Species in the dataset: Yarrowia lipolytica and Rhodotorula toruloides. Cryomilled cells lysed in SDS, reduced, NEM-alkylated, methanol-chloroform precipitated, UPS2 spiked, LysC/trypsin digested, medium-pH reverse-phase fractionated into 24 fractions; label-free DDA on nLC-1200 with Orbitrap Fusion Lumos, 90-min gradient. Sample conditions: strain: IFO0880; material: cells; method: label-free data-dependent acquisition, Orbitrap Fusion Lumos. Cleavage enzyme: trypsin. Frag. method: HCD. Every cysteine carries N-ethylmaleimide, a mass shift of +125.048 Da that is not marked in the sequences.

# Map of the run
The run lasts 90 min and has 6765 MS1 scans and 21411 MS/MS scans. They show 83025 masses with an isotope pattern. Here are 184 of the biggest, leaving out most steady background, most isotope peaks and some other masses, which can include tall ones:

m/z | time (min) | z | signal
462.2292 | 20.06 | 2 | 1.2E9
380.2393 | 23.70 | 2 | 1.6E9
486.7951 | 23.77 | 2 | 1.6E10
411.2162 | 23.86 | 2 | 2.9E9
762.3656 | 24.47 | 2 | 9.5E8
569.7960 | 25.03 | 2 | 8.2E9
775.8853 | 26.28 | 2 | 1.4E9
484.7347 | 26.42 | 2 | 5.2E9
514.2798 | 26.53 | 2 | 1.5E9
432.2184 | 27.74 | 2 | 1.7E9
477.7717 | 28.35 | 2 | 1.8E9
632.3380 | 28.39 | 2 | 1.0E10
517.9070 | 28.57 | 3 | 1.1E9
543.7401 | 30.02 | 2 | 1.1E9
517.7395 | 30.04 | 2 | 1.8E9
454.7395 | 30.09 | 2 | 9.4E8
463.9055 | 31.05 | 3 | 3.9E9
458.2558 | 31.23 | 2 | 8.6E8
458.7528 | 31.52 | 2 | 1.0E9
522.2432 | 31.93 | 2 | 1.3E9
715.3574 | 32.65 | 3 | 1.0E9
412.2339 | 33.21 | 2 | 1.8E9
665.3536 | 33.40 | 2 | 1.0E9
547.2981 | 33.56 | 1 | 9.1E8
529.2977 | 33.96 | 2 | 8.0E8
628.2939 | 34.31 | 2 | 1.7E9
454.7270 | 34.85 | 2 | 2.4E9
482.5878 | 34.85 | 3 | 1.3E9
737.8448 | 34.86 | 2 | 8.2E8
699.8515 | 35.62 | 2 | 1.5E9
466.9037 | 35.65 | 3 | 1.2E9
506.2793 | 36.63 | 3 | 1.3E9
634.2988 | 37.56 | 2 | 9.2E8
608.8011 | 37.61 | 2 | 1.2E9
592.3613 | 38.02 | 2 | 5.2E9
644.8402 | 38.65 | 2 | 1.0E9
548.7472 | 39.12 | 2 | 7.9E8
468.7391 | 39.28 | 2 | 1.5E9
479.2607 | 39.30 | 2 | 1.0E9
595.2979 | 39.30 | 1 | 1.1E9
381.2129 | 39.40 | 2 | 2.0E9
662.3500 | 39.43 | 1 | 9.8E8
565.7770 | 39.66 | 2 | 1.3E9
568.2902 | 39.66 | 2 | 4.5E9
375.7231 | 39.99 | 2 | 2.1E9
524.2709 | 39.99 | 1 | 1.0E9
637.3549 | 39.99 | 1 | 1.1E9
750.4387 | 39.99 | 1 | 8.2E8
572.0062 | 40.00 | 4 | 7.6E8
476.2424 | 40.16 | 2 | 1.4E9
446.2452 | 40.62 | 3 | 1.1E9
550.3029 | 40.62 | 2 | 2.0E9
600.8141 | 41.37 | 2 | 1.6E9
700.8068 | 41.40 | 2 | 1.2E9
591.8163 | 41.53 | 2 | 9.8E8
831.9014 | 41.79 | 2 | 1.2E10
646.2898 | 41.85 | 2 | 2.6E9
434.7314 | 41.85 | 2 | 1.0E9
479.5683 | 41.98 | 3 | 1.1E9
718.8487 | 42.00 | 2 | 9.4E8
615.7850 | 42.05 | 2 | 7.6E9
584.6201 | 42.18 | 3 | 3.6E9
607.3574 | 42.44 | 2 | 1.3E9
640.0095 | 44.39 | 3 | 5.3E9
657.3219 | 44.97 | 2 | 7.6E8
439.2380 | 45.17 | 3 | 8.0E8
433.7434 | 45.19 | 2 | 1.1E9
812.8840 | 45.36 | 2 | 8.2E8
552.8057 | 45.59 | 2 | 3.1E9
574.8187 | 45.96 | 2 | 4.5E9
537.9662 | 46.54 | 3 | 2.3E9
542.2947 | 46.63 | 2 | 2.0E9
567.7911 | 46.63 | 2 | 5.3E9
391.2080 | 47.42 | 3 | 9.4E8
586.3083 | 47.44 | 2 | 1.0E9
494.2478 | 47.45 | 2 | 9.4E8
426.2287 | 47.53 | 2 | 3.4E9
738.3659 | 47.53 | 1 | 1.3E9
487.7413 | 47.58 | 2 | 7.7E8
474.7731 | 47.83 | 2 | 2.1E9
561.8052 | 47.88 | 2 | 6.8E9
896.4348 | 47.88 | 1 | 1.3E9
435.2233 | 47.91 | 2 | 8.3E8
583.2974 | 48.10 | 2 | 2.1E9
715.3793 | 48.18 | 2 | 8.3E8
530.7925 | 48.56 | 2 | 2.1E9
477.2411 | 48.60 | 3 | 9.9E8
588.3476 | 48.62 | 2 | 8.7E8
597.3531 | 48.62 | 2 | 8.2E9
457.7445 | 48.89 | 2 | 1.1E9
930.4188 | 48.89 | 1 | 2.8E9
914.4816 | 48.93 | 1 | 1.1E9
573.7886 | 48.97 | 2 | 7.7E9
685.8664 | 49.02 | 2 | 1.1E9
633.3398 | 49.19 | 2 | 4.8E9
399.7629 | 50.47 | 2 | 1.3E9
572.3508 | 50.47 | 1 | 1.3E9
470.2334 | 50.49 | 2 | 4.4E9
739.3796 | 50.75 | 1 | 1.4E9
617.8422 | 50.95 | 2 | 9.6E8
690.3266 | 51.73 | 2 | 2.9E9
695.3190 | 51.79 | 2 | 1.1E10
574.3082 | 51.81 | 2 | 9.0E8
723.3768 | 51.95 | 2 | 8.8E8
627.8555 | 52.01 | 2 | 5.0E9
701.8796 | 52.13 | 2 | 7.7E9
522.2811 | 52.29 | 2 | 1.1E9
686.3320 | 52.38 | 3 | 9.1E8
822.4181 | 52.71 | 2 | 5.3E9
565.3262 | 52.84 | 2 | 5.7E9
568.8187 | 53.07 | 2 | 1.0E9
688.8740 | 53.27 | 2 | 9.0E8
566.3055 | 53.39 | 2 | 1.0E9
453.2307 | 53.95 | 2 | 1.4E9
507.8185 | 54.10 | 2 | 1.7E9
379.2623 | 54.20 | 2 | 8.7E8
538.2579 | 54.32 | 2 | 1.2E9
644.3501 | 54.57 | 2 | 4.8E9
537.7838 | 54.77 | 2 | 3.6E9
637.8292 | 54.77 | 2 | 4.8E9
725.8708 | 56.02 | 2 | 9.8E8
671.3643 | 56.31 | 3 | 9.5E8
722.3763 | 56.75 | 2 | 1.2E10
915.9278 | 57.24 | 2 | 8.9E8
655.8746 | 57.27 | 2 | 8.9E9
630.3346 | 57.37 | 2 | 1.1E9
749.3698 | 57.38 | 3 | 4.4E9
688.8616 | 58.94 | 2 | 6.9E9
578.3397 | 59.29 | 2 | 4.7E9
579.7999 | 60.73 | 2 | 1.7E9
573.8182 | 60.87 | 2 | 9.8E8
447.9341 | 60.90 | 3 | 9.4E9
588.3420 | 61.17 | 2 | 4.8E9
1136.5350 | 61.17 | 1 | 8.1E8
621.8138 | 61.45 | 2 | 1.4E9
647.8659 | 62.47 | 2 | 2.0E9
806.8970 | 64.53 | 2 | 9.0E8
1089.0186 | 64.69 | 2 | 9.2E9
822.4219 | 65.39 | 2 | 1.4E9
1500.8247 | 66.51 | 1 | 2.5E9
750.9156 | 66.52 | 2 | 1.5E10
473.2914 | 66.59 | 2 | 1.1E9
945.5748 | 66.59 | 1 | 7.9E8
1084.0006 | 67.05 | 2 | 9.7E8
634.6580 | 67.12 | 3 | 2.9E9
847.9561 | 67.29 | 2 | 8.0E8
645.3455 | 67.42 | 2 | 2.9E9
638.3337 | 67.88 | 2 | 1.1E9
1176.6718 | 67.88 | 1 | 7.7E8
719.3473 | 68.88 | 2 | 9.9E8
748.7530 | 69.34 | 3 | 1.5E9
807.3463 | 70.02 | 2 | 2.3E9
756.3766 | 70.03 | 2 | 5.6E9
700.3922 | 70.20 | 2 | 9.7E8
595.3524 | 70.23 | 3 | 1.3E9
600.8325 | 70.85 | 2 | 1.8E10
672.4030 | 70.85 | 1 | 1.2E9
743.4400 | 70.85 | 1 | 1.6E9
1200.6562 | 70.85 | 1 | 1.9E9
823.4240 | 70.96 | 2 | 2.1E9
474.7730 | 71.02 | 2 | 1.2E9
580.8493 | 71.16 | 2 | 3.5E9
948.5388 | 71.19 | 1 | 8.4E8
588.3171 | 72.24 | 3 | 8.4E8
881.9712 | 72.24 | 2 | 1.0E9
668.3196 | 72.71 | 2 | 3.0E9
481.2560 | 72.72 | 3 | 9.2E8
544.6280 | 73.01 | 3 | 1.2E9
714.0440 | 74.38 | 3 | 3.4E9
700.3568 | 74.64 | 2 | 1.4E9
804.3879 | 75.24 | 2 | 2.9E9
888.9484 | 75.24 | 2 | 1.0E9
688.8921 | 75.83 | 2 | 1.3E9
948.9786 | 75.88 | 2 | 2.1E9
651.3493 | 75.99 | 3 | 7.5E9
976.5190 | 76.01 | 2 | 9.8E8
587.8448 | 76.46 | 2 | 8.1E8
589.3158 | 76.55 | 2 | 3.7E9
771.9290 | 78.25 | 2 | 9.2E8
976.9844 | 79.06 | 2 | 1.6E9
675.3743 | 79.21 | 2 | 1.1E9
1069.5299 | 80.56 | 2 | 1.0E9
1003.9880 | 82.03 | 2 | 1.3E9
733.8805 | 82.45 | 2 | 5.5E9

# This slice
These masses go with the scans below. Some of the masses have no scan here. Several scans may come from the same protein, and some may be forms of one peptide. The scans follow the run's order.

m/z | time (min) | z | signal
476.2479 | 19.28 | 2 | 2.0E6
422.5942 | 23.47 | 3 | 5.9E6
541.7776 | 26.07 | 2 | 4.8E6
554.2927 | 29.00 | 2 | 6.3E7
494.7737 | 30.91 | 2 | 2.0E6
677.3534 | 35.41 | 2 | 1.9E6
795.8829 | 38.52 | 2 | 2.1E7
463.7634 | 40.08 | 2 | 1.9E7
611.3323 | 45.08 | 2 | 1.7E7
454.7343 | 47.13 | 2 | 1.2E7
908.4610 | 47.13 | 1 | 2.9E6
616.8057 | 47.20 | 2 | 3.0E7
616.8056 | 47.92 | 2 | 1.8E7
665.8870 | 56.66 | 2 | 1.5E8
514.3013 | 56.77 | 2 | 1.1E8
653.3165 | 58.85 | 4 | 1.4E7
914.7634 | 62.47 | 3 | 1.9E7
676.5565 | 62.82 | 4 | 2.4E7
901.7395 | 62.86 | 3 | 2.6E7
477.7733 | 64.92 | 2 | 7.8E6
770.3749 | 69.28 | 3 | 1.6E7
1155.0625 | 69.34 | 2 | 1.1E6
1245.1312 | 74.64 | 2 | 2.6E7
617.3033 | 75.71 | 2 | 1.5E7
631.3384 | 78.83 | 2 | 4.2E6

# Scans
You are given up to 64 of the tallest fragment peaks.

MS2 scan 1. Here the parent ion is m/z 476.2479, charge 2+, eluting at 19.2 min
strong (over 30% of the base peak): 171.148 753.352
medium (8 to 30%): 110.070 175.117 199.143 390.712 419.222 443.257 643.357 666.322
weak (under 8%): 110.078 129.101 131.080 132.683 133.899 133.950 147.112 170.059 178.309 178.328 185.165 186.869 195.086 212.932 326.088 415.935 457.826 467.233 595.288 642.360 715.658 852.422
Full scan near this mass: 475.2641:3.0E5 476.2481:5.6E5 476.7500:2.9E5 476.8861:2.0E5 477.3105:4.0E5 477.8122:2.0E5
Proposed sequence: VVSAQYER
Match confidence: confident
Peak identities: a2 (171.15) | y1 (175.12) | b2 (199.14) | y3 (467.23) | y4 (595.29) | y5 (666.32) | y6 (753.35) | y7 (852.42)

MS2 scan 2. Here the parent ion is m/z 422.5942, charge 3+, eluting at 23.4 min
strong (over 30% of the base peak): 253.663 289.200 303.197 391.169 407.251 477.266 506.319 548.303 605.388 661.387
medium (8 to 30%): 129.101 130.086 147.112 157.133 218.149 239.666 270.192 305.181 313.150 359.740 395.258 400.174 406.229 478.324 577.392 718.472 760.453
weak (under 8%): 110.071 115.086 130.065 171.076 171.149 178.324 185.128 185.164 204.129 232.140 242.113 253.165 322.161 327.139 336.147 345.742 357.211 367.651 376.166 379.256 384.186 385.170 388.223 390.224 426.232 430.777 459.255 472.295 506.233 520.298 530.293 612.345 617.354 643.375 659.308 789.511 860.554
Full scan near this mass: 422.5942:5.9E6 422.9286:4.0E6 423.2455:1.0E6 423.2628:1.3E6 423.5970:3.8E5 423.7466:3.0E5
Proposed sequence: IRHVVLAATSAK
Match confidence: confident
Peak identities: H immonium (110.07) | y1-18 (129.10) | y1-17 (130.09) | y1 (147.11) | internal LA-28 (157.13) | internal LA (185.13) | b3^2+ (204.13) | y2 (218.15) | b2-17 (253.17) | b4^2+ (253.66) | b2 (270.19) | b5^2+ (303.20) | y3 (305.18) | internal LAAT (357.21) | b6^2+ (359.74) | a3 (379.26) | y4-18 (388.22) | b3-17 (390.22) | b7^2+ (395.26) | y4 (406.23) | b3 (407.25) | b8^2+ (430.78) | y5-18 (459.26) | b9-18^2+ (472.30) | y5 (477.27) | a4 (478.32) | b4 (506.32) | y6-18 (530.29) | y6 (548.30) | a5 (577.39) | b5 (605.39) | y7-18 (643.38) | y7 (661.39) | b6 (718.47) | y8 (760.45) | b7 (789.51)

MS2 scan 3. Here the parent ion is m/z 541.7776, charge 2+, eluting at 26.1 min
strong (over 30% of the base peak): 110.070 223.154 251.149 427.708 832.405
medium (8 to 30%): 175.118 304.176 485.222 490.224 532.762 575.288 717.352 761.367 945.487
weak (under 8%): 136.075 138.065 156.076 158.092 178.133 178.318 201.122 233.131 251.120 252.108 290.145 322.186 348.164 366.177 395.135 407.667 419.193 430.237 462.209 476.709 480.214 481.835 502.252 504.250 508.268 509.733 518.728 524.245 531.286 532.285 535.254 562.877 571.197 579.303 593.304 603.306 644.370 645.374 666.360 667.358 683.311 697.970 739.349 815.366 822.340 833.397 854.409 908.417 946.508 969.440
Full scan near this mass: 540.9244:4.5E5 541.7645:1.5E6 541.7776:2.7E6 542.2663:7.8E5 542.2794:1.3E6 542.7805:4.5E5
Proposed sequence: no confident match

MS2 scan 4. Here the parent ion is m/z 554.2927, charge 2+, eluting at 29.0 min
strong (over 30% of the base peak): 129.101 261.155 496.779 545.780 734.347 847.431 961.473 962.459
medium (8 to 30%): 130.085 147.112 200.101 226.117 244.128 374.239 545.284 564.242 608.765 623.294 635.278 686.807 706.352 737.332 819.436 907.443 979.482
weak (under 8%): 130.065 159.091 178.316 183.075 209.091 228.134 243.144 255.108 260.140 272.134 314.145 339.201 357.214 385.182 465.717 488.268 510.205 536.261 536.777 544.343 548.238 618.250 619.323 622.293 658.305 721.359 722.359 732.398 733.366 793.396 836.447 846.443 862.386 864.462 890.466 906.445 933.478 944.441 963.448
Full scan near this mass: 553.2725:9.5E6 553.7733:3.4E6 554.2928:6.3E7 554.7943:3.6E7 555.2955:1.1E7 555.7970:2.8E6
Proposed sequence: DRYEAVLNK
Match confidence: confident
Peak identities: y1-18 (129.10) | y1-17 (130.09) | y1 (147.11) | internal LN (228.13) | y2-18 (243.14) | y2-17 (244.13) | b2-17 (255.11) | y2 (261.16) | b2 (272.13) | y3-17 (357.21) | y3 (374.24) | y8-17^2+ (488.27) | y8^2+ (496.78) | y5 (544.34) | p-18^2+ (545.28) | p-17^2+ (545.78) | b4 (564.24) | b5-17 (618.25) | b5 (635.28) | a6 (706.35) | b6 (734.35) | a7 (819.44) | y7 (836.45) | b7 (847.43) | a8 (933.48) | b8-17 (944.44) | b8 (961.47)

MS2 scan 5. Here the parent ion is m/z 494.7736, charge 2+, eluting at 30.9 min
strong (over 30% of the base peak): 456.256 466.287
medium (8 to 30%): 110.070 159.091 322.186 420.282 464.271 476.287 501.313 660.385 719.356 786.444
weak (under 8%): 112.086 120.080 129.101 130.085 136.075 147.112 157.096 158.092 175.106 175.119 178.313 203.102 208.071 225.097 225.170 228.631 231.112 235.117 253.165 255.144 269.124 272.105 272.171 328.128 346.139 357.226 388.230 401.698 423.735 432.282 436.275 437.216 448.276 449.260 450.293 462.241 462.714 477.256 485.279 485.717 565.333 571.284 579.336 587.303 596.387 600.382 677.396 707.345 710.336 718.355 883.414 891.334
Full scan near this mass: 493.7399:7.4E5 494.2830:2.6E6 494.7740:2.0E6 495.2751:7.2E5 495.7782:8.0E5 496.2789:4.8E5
Proposed sequence: TTGEVLAAAR
Match confidence: likely
Peak identities: R-17 immonium (112.09) | y1-17 (158.09) | a2 (175.11) | y1 (175.12) | b2 (203.10) | y4 (388.23) | y5 (501.31) | y6 (600.38) | y8 (786.44)

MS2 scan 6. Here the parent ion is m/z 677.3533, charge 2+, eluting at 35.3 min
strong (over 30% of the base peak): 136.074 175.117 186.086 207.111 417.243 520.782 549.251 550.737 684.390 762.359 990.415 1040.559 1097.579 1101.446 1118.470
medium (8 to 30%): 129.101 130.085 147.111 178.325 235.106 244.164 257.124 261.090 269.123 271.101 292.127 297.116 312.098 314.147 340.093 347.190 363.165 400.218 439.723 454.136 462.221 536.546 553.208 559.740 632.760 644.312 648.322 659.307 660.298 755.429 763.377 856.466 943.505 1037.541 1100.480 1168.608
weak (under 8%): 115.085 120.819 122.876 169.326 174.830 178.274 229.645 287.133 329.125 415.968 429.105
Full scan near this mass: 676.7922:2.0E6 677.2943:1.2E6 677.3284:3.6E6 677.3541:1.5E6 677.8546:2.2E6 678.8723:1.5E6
Proposed sequence: ANAGPSTAPELTPK
Match confidence: confident
Peak identities: y1-18 (129.10) | y1-17 (130.09) | y1 (147.11) | b2 (186.09) | y2 (244.16) | b3 (257.12) | b4-17 (297.12) | b4 (314.15) | y10^2+ (520.78) | y6 (684.39) | y7 (755.43) | y8 (856.47) | y9 (943.51) | y10 (1040.56) | y11 (1097.58) | y12 (1168.61)

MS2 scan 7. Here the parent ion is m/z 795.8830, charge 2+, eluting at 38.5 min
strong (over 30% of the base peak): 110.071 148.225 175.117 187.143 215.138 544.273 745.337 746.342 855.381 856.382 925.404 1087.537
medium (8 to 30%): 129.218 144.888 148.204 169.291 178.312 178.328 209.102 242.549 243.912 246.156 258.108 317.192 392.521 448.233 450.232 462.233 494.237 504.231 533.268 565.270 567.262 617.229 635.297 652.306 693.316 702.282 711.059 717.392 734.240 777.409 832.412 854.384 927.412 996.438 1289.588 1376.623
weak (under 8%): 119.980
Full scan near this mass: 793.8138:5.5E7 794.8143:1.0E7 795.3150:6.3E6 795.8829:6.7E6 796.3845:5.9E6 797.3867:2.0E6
Proposed sequence: TLSSDPSADLAANSGGK
Match confidence: probable
Peak identities: a2 (187.14) | b2 (215.14) | y5 (462.23) | b5 (504.23) | y6 (533.27) | y12^2+ (544.27) | y8 (717.39) | y9 (832.41) | b9-18 (856.38) | y12 (1087.54) | y14 (1289.59) | y15 (1376.62)

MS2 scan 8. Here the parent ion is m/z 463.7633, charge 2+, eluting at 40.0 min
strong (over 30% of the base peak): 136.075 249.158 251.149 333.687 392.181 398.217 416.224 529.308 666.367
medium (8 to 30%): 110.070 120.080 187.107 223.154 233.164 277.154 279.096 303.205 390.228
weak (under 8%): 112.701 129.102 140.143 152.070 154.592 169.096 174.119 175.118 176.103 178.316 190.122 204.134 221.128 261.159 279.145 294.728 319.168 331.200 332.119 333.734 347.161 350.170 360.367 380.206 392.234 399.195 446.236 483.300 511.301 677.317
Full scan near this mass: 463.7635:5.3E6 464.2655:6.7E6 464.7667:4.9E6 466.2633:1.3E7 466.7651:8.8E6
Proposed sequence: FIHLPSGR
Match confidence: confident
Peak identities: H immonium (110.07) | F immonium (120.08) | y1 (175.12) | internal IH-28 (223.15) | a2 (233.16) | internal IH (251.15) | b2 (261.16) | y3 (319.17) | y6^2+ (333.69) | b3-18 (380.21) | y7^2+ (390.23) | b3 (398.22) | y4-17 (399.20) | y4 (416.22) | b4 (511.30) | y5 (529.31) | y6 (666.37)

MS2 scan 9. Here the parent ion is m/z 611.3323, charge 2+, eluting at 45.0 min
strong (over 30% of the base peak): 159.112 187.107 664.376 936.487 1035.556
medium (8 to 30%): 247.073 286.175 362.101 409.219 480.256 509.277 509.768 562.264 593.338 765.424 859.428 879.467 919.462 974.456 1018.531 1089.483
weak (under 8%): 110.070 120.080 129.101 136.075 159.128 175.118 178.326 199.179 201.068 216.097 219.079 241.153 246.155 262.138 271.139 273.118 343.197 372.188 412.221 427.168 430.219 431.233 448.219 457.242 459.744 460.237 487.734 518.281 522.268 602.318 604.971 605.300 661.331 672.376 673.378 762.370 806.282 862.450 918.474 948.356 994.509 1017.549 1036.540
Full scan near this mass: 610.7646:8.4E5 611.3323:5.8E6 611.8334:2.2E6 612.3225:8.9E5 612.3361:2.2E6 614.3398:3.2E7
Proposed sequence: SVVGNTALAYAR
Match confidence: confident
Peak identities: Y immonium (136.08) | a2 (159.11) | y1 (175.12) | b2 (187.11) | internal NT (216.10) | y2 (246.16) | internal VGN (271.14) | internal GNT (273.12) | b3 (286.18) | b4 (343.20) | internal VGNT (372.19) | y3 (409.22) | y8-18^2+ (431.23) | b5 (457.24) | y9-18^2+ (459.74) | y9-17^2+ (460.24) | y4 (480.26) | y10-18^2+ (509.28) | y10-17^2+ (509.77) | y10^2+ (518.28) | y5 (593.34) | y6 (664.38) | y7 (765.42) | y8 (879.47) | y9-18 (918.47) | y9-17 (919.46) | y9 (936.49) | y10-18 (1017.55) | y10-17 (1018.53) | y10 (1035.56)

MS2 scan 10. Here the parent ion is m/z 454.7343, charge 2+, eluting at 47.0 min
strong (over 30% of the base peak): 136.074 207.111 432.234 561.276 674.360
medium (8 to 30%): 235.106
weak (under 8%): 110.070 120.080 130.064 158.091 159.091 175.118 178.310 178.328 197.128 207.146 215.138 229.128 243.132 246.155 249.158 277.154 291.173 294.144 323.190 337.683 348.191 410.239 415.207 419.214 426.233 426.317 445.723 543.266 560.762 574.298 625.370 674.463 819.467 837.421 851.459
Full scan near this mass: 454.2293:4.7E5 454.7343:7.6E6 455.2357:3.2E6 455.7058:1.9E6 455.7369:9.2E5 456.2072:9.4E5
Proposed sequence: AYIEWAR
Match confidence: confident
Peak identities: Y immonium (136.07) | y1-17 (158.09) | W immonium (159.09) | y1 (175.12) | a2 (207.11) | internal IE-28 (215.14) | y2-17 (229.13) | b2 (235.11) | internal IE (243.13) | y2 (246.16) | internal YI-28 (249.16) | internal YI (277.15) | y5^2+ (337.68) | b3 (348.19) | y3-17 (415.21) | y6^2+ (419.21) | y3 (432.23) | p-18^2+ (445.72) | y4-18 (543.27) | y4 (561.28) | y5 (674.36) | y6 (837.42)

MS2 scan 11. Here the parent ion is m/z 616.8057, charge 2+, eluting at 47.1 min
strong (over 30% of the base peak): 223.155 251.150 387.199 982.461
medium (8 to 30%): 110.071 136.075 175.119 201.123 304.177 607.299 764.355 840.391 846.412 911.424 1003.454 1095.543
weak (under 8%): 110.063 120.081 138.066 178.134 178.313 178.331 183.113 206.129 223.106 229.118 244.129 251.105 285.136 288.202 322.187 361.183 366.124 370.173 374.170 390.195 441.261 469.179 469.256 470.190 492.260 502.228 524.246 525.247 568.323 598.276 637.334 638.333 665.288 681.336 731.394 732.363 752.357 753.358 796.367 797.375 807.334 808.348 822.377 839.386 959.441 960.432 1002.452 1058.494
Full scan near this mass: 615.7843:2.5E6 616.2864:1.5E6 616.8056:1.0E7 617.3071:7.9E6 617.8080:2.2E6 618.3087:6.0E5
Proposed sequence: HIAFVYDPDR
Match confidence: confident
Peak identities: H immonium (110.07) | F immonium (120.08) | Y immonium (136.08) | y1 (175.12) | a2 (223.16) | b2 (251.15) | b3-18 (304.18) | b3 (322.19) | y3-17 (370.17) | y6-17^2+ (374.17) | y3 (387.20) | a4 (441.26) | b4 (469.26) | y4 (502.23) | b5 (568.32) | y5 (665.29) | y6 (764.36) | b7 (846.41) | y7 (911.42) | y8 (982.46) | b9 (1058.49) | y9 (1095.54)
Another precursor seems to contribute: EVYSDLYGER, 2+, precursor 615.78. Ions: b2 (229.12) | y3 (361.18) | y4 (524.25) | y5 (637.33) | y6 (752.36) | y7 (839.39) | y8 (1002.45)

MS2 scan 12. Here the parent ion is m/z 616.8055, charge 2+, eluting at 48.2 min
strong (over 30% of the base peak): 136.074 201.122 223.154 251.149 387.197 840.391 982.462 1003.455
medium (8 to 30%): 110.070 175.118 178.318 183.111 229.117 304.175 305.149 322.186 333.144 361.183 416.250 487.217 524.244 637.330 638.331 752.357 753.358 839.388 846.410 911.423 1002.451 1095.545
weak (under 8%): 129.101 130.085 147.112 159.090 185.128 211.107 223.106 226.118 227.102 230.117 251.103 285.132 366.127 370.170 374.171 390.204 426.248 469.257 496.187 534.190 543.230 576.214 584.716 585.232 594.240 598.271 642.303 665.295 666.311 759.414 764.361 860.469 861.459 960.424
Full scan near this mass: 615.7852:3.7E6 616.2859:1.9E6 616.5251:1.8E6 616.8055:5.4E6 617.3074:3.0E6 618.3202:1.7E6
Same precursor as scan 11. Shared peaks include that scan's b7, y1, y3, y5, y6, y7, y8 and y9.
Proposed sequence: HIAFVYDPDR
Match confidence: confident
Peak identities: H immonium (110.07) | Y immonium (136.07) | y1 (175.12) | internal IA (185.13) | a2 (223.15) | b2 (251.15) | b3-18 (304.18) | b3 (322.19) | y5^2+ (333.14) | y3-17 (370.17) | y6-17^2+ (374.17) | y3 (387.20) | b4 (469.26) | y5 (665.30) | y6 (764.36) | b7 (846.41) | y7 (911.42) | y8 (982.46) | y9 (1095.55)
Another precursor seems to contribute: EVYSDLYGER, 2+, precursor 615.78. Ions: b2 (229.12) | y3 (361.18) | y4 (524.24) | b5 (594.24) | y5 (637.33) | y6 (752.36) | y7 (839.39) | y8 (1002.45)

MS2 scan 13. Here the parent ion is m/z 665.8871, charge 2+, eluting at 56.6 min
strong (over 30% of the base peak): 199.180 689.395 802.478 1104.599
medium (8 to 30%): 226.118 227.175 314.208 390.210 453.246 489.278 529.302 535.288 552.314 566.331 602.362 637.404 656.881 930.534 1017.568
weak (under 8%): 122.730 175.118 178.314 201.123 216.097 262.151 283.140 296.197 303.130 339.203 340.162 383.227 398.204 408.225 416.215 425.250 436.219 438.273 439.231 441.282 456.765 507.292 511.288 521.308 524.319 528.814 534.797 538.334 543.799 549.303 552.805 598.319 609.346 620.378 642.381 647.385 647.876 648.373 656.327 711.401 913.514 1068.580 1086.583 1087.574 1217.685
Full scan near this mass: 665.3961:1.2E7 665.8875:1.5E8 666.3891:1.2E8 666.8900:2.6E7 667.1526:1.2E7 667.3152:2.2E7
Proposed sequence: ILSSQLSLVQSR
Match confidence: confident
Peak identities: y1 (175.12) | a2 (199.18) | internal LS (201.12) | internal SQ (216.10) | b2 (227.18) | y2 (262.15) | b3-18 (296.20) | internal SSQ (303.13) | b3 (314.21) | b4-18 (383.23) | y3 (390.21) | internal LSSQ (416.22) | y8-18^2+ (456.77) | y4 (489.28) | b5-18 (511.29) | b5 (529.30) | y10-18^2+ (543.80) | y10^2+ (552.81) | y5 (602.36) | y11^2+ (609.35) | b6 (642.38) | p-18^2+ (656.88) | y6 (689.40) | b7-18 (711.40) | y7 (802.48) | y8-17 (913.51) | y8 (930.53) | y9 (1017.57) | y10-18 (1086.58) | y10-17 (1087.57) | y10 (1104.60) | y11 (1217.69)

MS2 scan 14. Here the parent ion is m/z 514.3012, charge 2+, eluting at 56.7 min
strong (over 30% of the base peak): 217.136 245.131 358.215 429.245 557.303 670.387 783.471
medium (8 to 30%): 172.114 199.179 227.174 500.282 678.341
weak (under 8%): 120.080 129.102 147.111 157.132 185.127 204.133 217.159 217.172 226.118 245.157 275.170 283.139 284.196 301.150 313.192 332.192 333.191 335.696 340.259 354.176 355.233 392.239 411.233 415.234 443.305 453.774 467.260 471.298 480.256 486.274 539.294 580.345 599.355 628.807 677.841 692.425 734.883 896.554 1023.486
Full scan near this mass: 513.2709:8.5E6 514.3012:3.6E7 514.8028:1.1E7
Proposed sequence: MILLGAPGAGK
Match confidence: confident
Peak identities: y1-18 (129.10) | y1 (147.11) | internal IL-28 (199.18) | y2 (204.13) | a2 (217.14) | internal GAP (226.12) | internal IL (227.17) | b2 (245.13) | y3 (275.17) | internal GAPG (283.14) | internal LLG (284.20) | y4 (332.19) | y8^2+ (335.70) | internal ILL (340.26) | internal LLGA (355.23) | b3 (358.22) | y9^2+ (392.24) | y5 (429.25) | a4 (443.31) | b4 (471.30) | y6 (500.28) | y7 (557.30) | b6 (599.36) | y8 (670.39) | y9 (783.47) | y10 (896.55)

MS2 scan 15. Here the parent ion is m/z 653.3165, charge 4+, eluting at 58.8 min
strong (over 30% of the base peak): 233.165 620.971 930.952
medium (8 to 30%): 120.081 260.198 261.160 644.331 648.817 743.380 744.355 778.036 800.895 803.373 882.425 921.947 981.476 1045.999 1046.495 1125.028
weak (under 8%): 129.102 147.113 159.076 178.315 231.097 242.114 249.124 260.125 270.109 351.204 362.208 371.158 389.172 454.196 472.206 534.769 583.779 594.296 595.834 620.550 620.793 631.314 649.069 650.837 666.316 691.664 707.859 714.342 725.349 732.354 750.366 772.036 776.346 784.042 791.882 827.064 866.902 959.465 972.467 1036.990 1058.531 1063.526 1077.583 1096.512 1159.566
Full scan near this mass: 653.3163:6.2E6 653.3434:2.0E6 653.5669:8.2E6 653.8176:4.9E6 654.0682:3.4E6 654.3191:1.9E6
Proposed sequence: IFTGTETPYDANIIRDHADEFGK
Match confidence: confident
Peak identities: F immonium (120.08) | y1-18 (129.10) | y1 (147.11) | internal TG (159.08) | internal TE (231.10) | a2 (233.17) | internal TGT-18 (242.11) | internal FT (249.12) | internal TGT (260.13) | b2 (261.16) | y3 (351.20) | b3 (362.21) | internal TGTE (389.17) | y10^2+ (594.30) | y16^3+ (620.97) | b6-18 (631.31) | p-18^4+ (648.82) | p-17^4+ (649.07) | y11^2+ (650.84) | y6 (666.32) | y12^2+ (707.86) | b7-18 (732.35) | y13^2+ (743.38) | b7 (750.37) | y21^3+ (784.04) | y14-18^2+ (791.88) | y14^2+ (800.90) | y7 (803.37) | y15^2+ (882.43) | y16-18^2+ (921.95) | y16^2+ (930.95) | y17-18^2+ (972.47) | y17^2+ (981.48) | y18-18^2+ (1036.99) | y18^2+ (1046.00) | y18^2+ isotope (1046.50) | y19^2+ (1096.51) | y20^2+ (1125.03)

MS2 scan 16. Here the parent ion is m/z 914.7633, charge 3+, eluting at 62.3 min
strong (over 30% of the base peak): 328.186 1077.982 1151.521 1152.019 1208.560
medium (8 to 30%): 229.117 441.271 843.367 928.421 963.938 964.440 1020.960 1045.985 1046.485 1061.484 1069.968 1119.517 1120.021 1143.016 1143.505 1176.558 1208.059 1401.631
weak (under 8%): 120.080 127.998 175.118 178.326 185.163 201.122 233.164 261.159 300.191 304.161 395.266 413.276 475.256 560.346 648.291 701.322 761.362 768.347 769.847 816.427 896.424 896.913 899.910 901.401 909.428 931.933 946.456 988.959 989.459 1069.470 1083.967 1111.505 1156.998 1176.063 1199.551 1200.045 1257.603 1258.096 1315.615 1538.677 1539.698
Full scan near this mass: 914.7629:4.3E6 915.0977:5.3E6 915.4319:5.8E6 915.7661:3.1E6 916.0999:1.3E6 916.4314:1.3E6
Proposed sequence: LDVIFNNAGIM(ox)HPQDDNALNTEER
Match confidence: confident
Peak identities: F immonium (120.08) | y1 (175.12) | a2 (201.12) | b2 (229.12) | internal IF-28 (233.16) | internal IF (261.16) | a3 (300.19) | y2 (304.16) | b3 (328.19) | a4 (413.28) | b4 (441.27) | internal DVIF (475.26) | y5 (648.29) | y12^2+ (701.32) | y13^2+ (769.85) | b7 (816.43) | y14^2+ (843.37) | y16-64^2+ (896.42) | y15^2+ (899.91) | y16^2+ (928.42) | y17-64^2+ (931.93) | y8 (946.46) | y17^2+ (963.94) | y17^2+ isotope (964.44) | y18-64^2+ (988.96) | y18-64^2+ isotope (989.46) | y18^2+ (1020.96) | y19-64^2+ (1045.99) | y19-64^2+ isotope (1046.49) | y9 (1061.48) | y19-17^2+ (1069.47) | y19-17^2+ isotope (1069.97) | y19^2+ (1077.98) | y20-64^2+ (1119.52) | y20-64^2+ isotope (1120.02) | y20-17^2+ (1143.02) | y20^2+ (1151.52) | y20^2+ isotope (1152.02) | y21-64^2+ (1176.06) | y21-64^2+ isotope (1176.56) | y21-17^2+ (1199.55) | y21-17^2+ isotope (1200.05) | y21^2+ (1208.06) | y22^2+ (1257.60) | y22^2+ isotope (1258.10) | y12 (1401.63) | y13 (1538.68)

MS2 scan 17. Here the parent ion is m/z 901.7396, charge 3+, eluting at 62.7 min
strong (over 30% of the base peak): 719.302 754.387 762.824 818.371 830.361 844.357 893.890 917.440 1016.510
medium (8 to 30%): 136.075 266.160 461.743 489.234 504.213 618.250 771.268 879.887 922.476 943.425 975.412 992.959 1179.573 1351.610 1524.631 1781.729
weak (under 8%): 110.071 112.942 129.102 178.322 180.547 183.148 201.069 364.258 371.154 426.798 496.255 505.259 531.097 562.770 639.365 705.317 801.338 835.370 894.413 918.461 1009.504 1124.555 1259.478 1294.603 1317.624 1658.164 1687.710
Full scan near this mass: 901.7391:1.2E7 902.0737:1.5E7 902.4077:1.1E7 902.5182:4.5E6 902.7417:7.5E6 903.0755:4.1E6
Proposed sequence: HKPIYDPASDCGDYVVVTNCEK
Match confidence: confident
Peak identities: H immonium (110.07) | y1-18 (129.10) | Y immonium (136.08) | b2 (266.16) | internal DPAS (371.15) | b8^2+ (461.74) | internal PIYD (489.23) | b9-18^2+ (496.26) | y3 (504.21) | b9^2+ (505.26) | b10^2+ (562.77) | y4 (618.25) | b5 (639.37) | b12^2+ (705.32) | y5 (719.30) | b6 (754.39) | b13^2+ (762.82) | y6-17 (801.34) | y6 (818.37) | b14^2+ (844.36) | b15^2+ (893.89) | y7 (917.44) | b8 (922.48) | b16^2+ (943.43) | y16^2+ (975.41) | b17^2+ (992.96) | b9 (1009.50) | y8 (1016.51) | y9 (1179.57) | y10 (1294.60) | y11 (1351.61) | b13 (1524.63) | b14 (1687.71) | y14 (1781.73)

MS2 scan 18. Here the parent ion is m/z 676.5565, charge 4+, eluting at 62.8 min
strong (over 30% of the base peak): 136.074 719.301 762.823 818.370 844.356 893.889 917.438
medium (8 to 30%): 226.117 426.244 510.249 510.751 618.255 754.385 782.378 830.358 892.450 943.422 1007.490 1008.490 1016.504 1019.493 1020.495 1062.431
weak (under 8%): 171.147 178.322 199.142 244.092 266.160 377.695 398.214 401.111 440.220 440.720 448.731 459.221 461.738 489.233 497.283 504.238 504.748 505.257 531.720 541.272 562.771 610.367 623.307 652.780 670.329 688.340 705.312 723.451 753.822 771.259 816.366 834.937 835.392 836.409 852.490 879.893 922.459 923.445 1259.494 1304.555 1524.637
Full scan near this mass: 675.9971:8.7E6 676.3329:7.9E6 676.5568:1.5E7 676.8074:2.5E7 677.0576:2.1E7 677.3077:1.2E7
The same neutral mass as scan 17, at another charge and at about the same time. The peaks in common include that scan's b14^2+, b15^2+, b16^2+, y4, y5, y6, y7 and y8.
Proposed sequence: HKPIYDPASDCGDYVVVTNCEK
Match confidence: confident
Peak identities: Y immonium (136.07) | internal VV-28 (171.15) | internal VV (199.14) | b2 (266.16) | b6^2+ (377.70) | internal DCG (401.11) | y7^2+ (459.22) | b8^2+ (461.74) | internal PIYD (489.23) | b9^2+ (505.26) | b10^2+ (562.77) | y4 (618.26) | b12^2+ (705.31) | y5 (719.30) | b13-18^2+ (753.82) | b6 (754.39) | b13^2+ (762.82) | y6 (818.37) | b14^2+ (844.36) | b15^2+ (893.89) | y7 (917.44) | b16^2+ (943.42) | y8 (1016.50) | b13 (1524.64)
Another precursor seems to contribute: DQDGRPIPQPSFFDGPPR, 3+, precursor 676.00. Ions: b2 (244.09) | y4 (426.24) | y5 (541.27) | y6 (688.34) | b7 (782.38) | b9 (1007.49) | y9 (1019.49)

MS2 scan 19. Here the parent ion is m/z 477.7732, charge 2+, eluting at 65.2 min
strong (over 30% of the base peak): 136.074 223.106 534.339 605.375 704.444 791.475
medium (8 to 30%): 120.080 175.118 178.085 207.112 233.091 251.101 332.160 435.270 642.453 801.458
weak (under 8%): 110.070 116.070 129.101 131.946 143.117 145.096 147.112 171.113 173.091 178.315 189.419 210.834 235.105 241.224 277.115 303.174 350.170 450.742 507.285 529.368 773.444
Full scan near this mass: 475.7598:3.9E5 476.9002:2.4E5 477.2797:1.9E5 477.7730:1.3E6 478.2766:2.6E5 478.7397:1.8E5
Proposed sequence: YSVAVFLR
Match confidence: confident
Peak identities: F immonium (120.08) | Y immonium (136.07) | internal VA-28 (143.12) | internal VA (171.11) | y1 (175.12) | a2 (223.11) | b2-18 (233.09) | b2 (251.10) | b3-18 (332.16) | b3 (350.17) | y3 (435.27) | y4 (534.34) | y5 (605.38) | y6 (704.44) | y7 (791.48)

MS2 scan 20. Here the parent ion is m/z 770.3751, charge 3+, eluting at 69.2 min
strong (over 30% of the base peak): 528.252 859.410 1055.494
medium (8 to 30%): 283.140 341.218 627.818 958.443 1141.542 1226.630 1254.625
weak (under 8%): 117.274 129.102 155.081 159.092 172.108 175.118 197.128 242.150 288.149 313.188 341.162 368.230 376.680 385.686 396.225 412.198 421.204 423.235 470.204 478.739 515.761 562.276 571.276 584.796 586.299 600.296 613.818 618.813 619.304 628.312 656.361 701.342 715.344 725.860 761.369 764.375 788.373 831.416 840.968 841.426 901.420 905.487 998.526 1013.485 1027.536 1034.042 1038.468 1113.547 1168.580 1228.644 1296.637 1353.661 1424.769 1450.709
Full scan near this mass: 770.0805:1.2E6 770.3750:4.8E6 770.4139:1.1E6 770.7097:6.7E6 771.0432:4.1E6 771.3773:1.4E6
Proposed sequence: RMPGGTTSAPGQIPGWEYFTR
Match confidence: confident
Peak identities: internal PG (155.08) | W immonium (159.09) | y1 (175.12) | internal QI (242.15) | internal PGQ (283.14) | b2 (288.15) | internal PGW (341.16) | b8-18^2+ (385.69) | internal PGQI (396.23) | b9-18^2+ (421.20) | y3 (423.24) | internal PGWE (470.20) | b10^2+ (478.74) | y8^2+ (528.25) | b12-18^2+ (562.28) | b12^2+ (571.28) | y9^2+ (584.80) | y4 (586.30) | b6 (600.30) | b13-18^2+ (618.81) | b13-17^2+ (619.30) | b13^2+ (627.82) | b7 (701.34) | y5 (715.34) | y12^2+ (725.86) | p-18^3+ (764.38) | b8 (788.37) | a9 (831.42) | b9 (859.41) | y6 (901.42) | y7 (958.44) | b11 (1013.49) | y8-17 (1038.47) | y8 (1055.49) | a12 (1113.55) | b12 (1141.54) | y9 (1168.58) | a13 (1226.63) | b13 (1254.63) | y10 (1296.64) | y11 (1353.66) | y12 (1450.71)

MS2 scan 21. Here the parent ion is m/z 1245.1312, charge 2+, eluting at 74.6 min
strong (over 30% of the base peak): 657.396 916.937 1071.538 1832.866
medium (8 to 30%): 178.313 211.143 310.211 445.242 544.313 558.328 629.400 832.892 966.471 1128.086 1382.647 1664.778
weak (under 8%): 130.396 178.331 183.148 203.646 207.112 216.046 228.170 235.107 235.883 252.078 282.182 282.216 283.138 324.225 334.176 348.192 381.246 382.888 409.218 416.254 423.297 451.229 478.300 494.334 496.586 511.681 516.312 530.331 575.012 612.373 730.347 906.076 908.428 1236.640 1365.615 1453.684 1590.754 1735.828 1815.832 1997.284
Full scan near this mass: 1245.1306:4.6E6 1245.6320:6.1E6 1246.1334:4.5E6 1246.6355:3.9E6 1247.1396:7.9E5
Proposed sequence: AYLPLVPAPNAPGGQQNASSFAYR
Match confidence: probable
Peak identities: internal LP-28 (183.15) | a2 (207.11) | internal LP (211.14) | b2 (235.11) | internal APN (283.14) | internal PLV (310.21) | b3 (348.19) | internal LVPA (381.25) | y3 (409.22) | internal LPLV (423.30) | b4 (445.24) | internal PAPNA (451.23) | internal PLVPA (478.30) | a5 (530.33) | b5 (558.33) | a6 (629.40) | b6 (657.40) | y6 (730.35) | y16^2+ (832.89) | y18-17^2+ (908.43) | y18^2+ (916.94) | y19^2+ (966.47) | y21^2+ (1071.54) | y22^2+ (1128.09) | y13-17 (1365.62) | y13 (1382.65) | y14 (1453.68) | y16 (1664.78) | y17 (1735.83) | y18-17 (1815.83) | y18 (1832.87)

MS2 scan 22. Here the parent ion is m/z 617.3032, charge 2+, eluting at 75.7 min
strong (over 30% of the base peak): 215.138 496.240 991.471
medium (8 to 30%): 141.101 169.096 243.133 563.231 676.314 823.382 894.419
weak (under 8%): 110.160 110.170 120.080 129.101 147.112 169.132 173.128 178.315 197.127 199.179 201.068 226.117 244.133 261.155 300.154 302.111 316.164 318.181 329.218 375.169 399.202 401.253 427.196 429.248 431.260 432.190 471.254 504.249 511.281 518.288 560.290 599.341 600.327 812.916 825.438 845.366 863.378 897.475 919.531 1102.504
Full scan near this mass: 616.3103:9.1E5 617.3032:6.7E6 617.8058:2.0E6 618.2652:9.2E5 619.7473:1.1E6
Proposed sequence: LEPAFLMGCK
Match confidence: confident
Peak identities: F immonium (120.08) | y1-18 (129.10) | internal PA-28 (141.10) | y1 (147.11) | internal PA (169.10) | a2 (215.14) | b2 (243.13) | internal PAF (316.16) | y2 (375.17) | internal PAFL (429.25) | y3 (432.19) | y8^2+ (496.24) | internal PAFLM (560.29) | y4 (563.23) | y5 (676.31) | y6 (823.38) | y7 (894.42) | y8 (991.47) | y9-18 (1102.50)

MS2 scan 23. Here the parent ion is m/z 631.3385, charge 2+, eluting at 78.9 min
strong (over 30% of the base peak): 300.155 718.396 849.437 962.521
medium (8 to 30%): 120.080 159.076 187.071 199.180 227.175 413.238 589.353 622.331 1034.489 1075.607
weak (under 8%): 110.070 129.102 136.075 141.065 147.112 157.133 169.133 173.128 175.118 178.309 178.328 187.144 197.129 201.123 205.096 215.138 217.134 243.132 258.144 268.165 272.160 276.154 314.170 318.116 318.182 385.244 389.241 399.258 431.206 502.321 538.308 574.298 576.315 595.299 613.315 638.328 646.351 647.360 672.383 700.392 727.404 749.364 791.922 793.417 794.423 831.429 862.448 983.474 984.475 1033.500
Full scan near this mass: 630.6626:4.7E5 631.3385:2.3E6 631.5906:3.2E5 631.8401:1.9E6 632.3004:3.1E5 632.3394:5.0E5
Proposed sequence: GELLMESLLEK
Match confidence: confident
Peak identities: y1-18 (129.10) | y1 (147.11) | a2 (159.08) | internal SL-28 (173.13) | b2 (187.07) | internal LL-28 (199.18) | internal SL (201.12) | internal EL-28 (215.14) | internal LL (227.18) | internal EL (243.13) | y2-18 (258.14) | a3 (272.16) | y2 (276.15) | b3 (300.16) | a4 (385.24) | y3 (389.24) | b4 (413.24) | y4 (502.32) | y9^2+ (538.31) | y5 (589.35) | p-18^2+ (622.33) | y6-18 (700.39) | y6 (718.40) | y7-18 (831.43) | y7 (849.44) | y8 (962.52) | y9 (1075.61)

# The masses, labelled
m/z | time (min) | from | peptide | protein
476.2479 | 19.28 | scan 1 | VVSAQYER | BY PROTMAP: gi|647399608|emb|CDR44506.1| RHTO0S09e05138g1_1 [Rhodosporidium toruloides] (A0A0K3CM68)
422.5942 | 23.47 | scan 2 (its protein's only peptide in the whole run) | IRHVVLAATSAK | Alpha/Beta hydrolase fold (A0A0K3CM98) (rests on one peptide)
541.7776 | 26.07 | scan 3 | no label | -
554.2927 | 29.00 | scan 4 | DRYEAVLNK | BY PROTMAP: gi|647399608|emb|CDR44506.1| RHTO0S09e05138g1_1 [Rhodosporidium toruloides] (A0A0K3CM68)
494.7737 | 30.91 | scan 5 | TTGEVLAAAR (uncertain) | BY PROTMAP: gi|647399608|emb|CDR44506.1| RHTO0S09e05138g1_1 [Rhodosporidium toruloides] (A0A0K3CM68), if the peptide is right
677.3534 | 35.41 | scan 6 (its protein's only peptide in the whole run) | ANAGPSTAPELTPK | BOD1/SHG1 domain-containing protein (A0A2T0ADF3) (rests on one peptide)
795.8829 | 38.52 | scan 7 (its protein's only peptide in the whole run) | TLSSDPSADLAANSGGK | BY PROTMAP: gi|472586483|gb|EMS24002.1| MAGE family protein [Rhodosporidium toruloides NP11] gi|647397887|emb|CDR41275.1| RHTO0S06e00232g1_1 [Rhodosporidium toruloides] (A0A0K3CCT3) (rests on one peptide)
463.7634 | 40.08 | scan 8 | FIHLPSGR | Adenylate kinase-domain containing protein (A0A0K3CDK3)
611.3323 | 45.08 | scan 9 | SVVGNTALAYAR | 50S ribosomal protein L13 (A0A0K3CR35)
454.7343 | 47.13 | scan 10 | AYIEWAR | BY PROTMAP: gi|647399608|emb|CDR44506.1| RHTO0S09e05138g1_1 [Rhodosporidium toruloides] (A0A0K3CM68)
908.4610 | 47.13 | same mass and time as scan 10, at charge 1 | AYIEWAR | BY PROTMAP: gi|647399608|emb|CDR44506.1| RHTO0S09e05138g1_1 [Rhodosporidium toruloides] (A0A0K3CM68)
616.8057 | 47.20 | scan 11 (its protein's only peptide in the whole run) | HIAFVYDPDR | lactoylglutathione lyase (A0A061AX78) (rests on one peptide)
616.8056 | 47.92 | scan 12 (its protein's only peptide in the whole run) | HIAFVYDPDR | lactoylglutathione lyase (A0A061AX78) (rests on one peptide)
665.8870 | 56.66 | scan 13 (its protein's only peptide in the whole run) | ILSSQLSLVQSR | BY PROTMAP: gi|472586702|gb|EMS24221.1| kinetochore protein Mis12/MTW1 [Rhodosporidium toruloides NP11] gi|647398115|emb|CDR41742.1| RHTO0S06e05336g1_1 [Rhodosporidium toruloides] (A0A0K3CFV3) (rests on one peptide)
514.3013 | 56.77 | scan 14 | MILLGAPGAGK | Adenylate kinase-domain containing protein (A0A0K3CDK3)
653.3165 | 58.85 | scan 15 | IFTGTETPYDANIIRDHADEFGK | 50S ribosomal protein L13 (A0A0K3CR35)
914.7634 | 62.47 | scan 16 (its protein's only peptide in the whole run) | LDVIFNNAGIM(ox)HPQDDNALNTEER | BY PROTMAP: gi|342320976|gb|EGU12914.1| Short-chain dehydrogenase [Rhodotorula glutinis ATCC 204091] (A0A0K3CB59) (rests on one peptide)
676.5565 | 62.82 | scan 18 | HKPIYDPASDCGDYVVVTNCEK | 50S ribosomal protein L13 (A0A0K3CR35)
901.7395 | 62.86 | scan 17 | HKPIYDPASDCGDYVVVTNCEK | 50S ribosomal protein L13 (A0A0K3CR35)
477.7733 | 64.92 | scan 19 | YSVAVFLR | BY PROTMAP: gi|647399608|emb|CDR44506.1| RHTO0S09e05138g1_1 [Rhodosporidium toruloides] (A0A0K3CM68)
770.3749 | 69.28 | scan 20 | RMPGGTTSAPGQIPGWEYFTR | BY PROTMAP: gi|647399608|emb|CDR44506.1| RHTO0S09e05138g1_1 [Rhodosporidium toruloides] (A0A0K3CM68)
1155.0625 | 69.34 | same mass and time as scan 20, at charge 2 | RMPGGTTSAPGQIPGWEYFTR | BY PROTMAP: gi|647399608|emb|CDR44506.1| RHTO0S09e05138g1_1 [Rhodosporidium toruloides] (A0A0K3CM68)
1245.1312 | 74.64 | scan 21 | AYLPLVPAPNAPGGQQNASSFAYR | BY PROTMAP: gi|647399608|emb|CDR44506.1| RHTO0S09e05138g1_1 [Rhodosporidium toruloides] (A0A0K3CM68)
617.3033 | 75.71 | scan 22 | LEPAFLMGCK | BY PROTMAP: gi|647399608|emb|CDR44506.1| RHTO0S09e05138g1_1 [Rhodosporidium toruloides] (A0A0K3CM68)
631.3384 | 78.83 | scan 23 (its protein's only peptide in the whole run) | GELLMESLLEK | Chalcone-flavanone isomerase-domain containing protein (A0A0K3CH23) (rests on one peptide)

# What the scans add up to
- Scans 1, 4, 10, 19, 20, 21 and 22: 7 peptides of BY PROTMAP: gi|647399608|emb|CDR44506.1| RHTO0S09e05138g1_1 [Rhodosporidium toruloides] (FGENESH: predicted gene_11.134, A0A0K3CM68). These scans cover residues 1039-1046, 1918-1938, 2205-2211, 2383-2392, 2862-2885, 3306-3314 and 3675-3682 of its 3720 residues. Scan 5 may belong here too.
- Scans 8 and 14: 2 peptides of Adenylate kinase-domain containing protein (FGENESH: predicted gene_7.30, A0A0K3CDK3). These scans cover residues 47-57 and 171-178 of its 268 residues.
- Scans 9, 15, 17 and 18: 3 peptides of 50S ribosomal protein L13 (FGENESH: predicted gene_17.177, A0A0K3CR35). These scans cover residues 8-19, 46-67 and 130-152 of its 174 residues.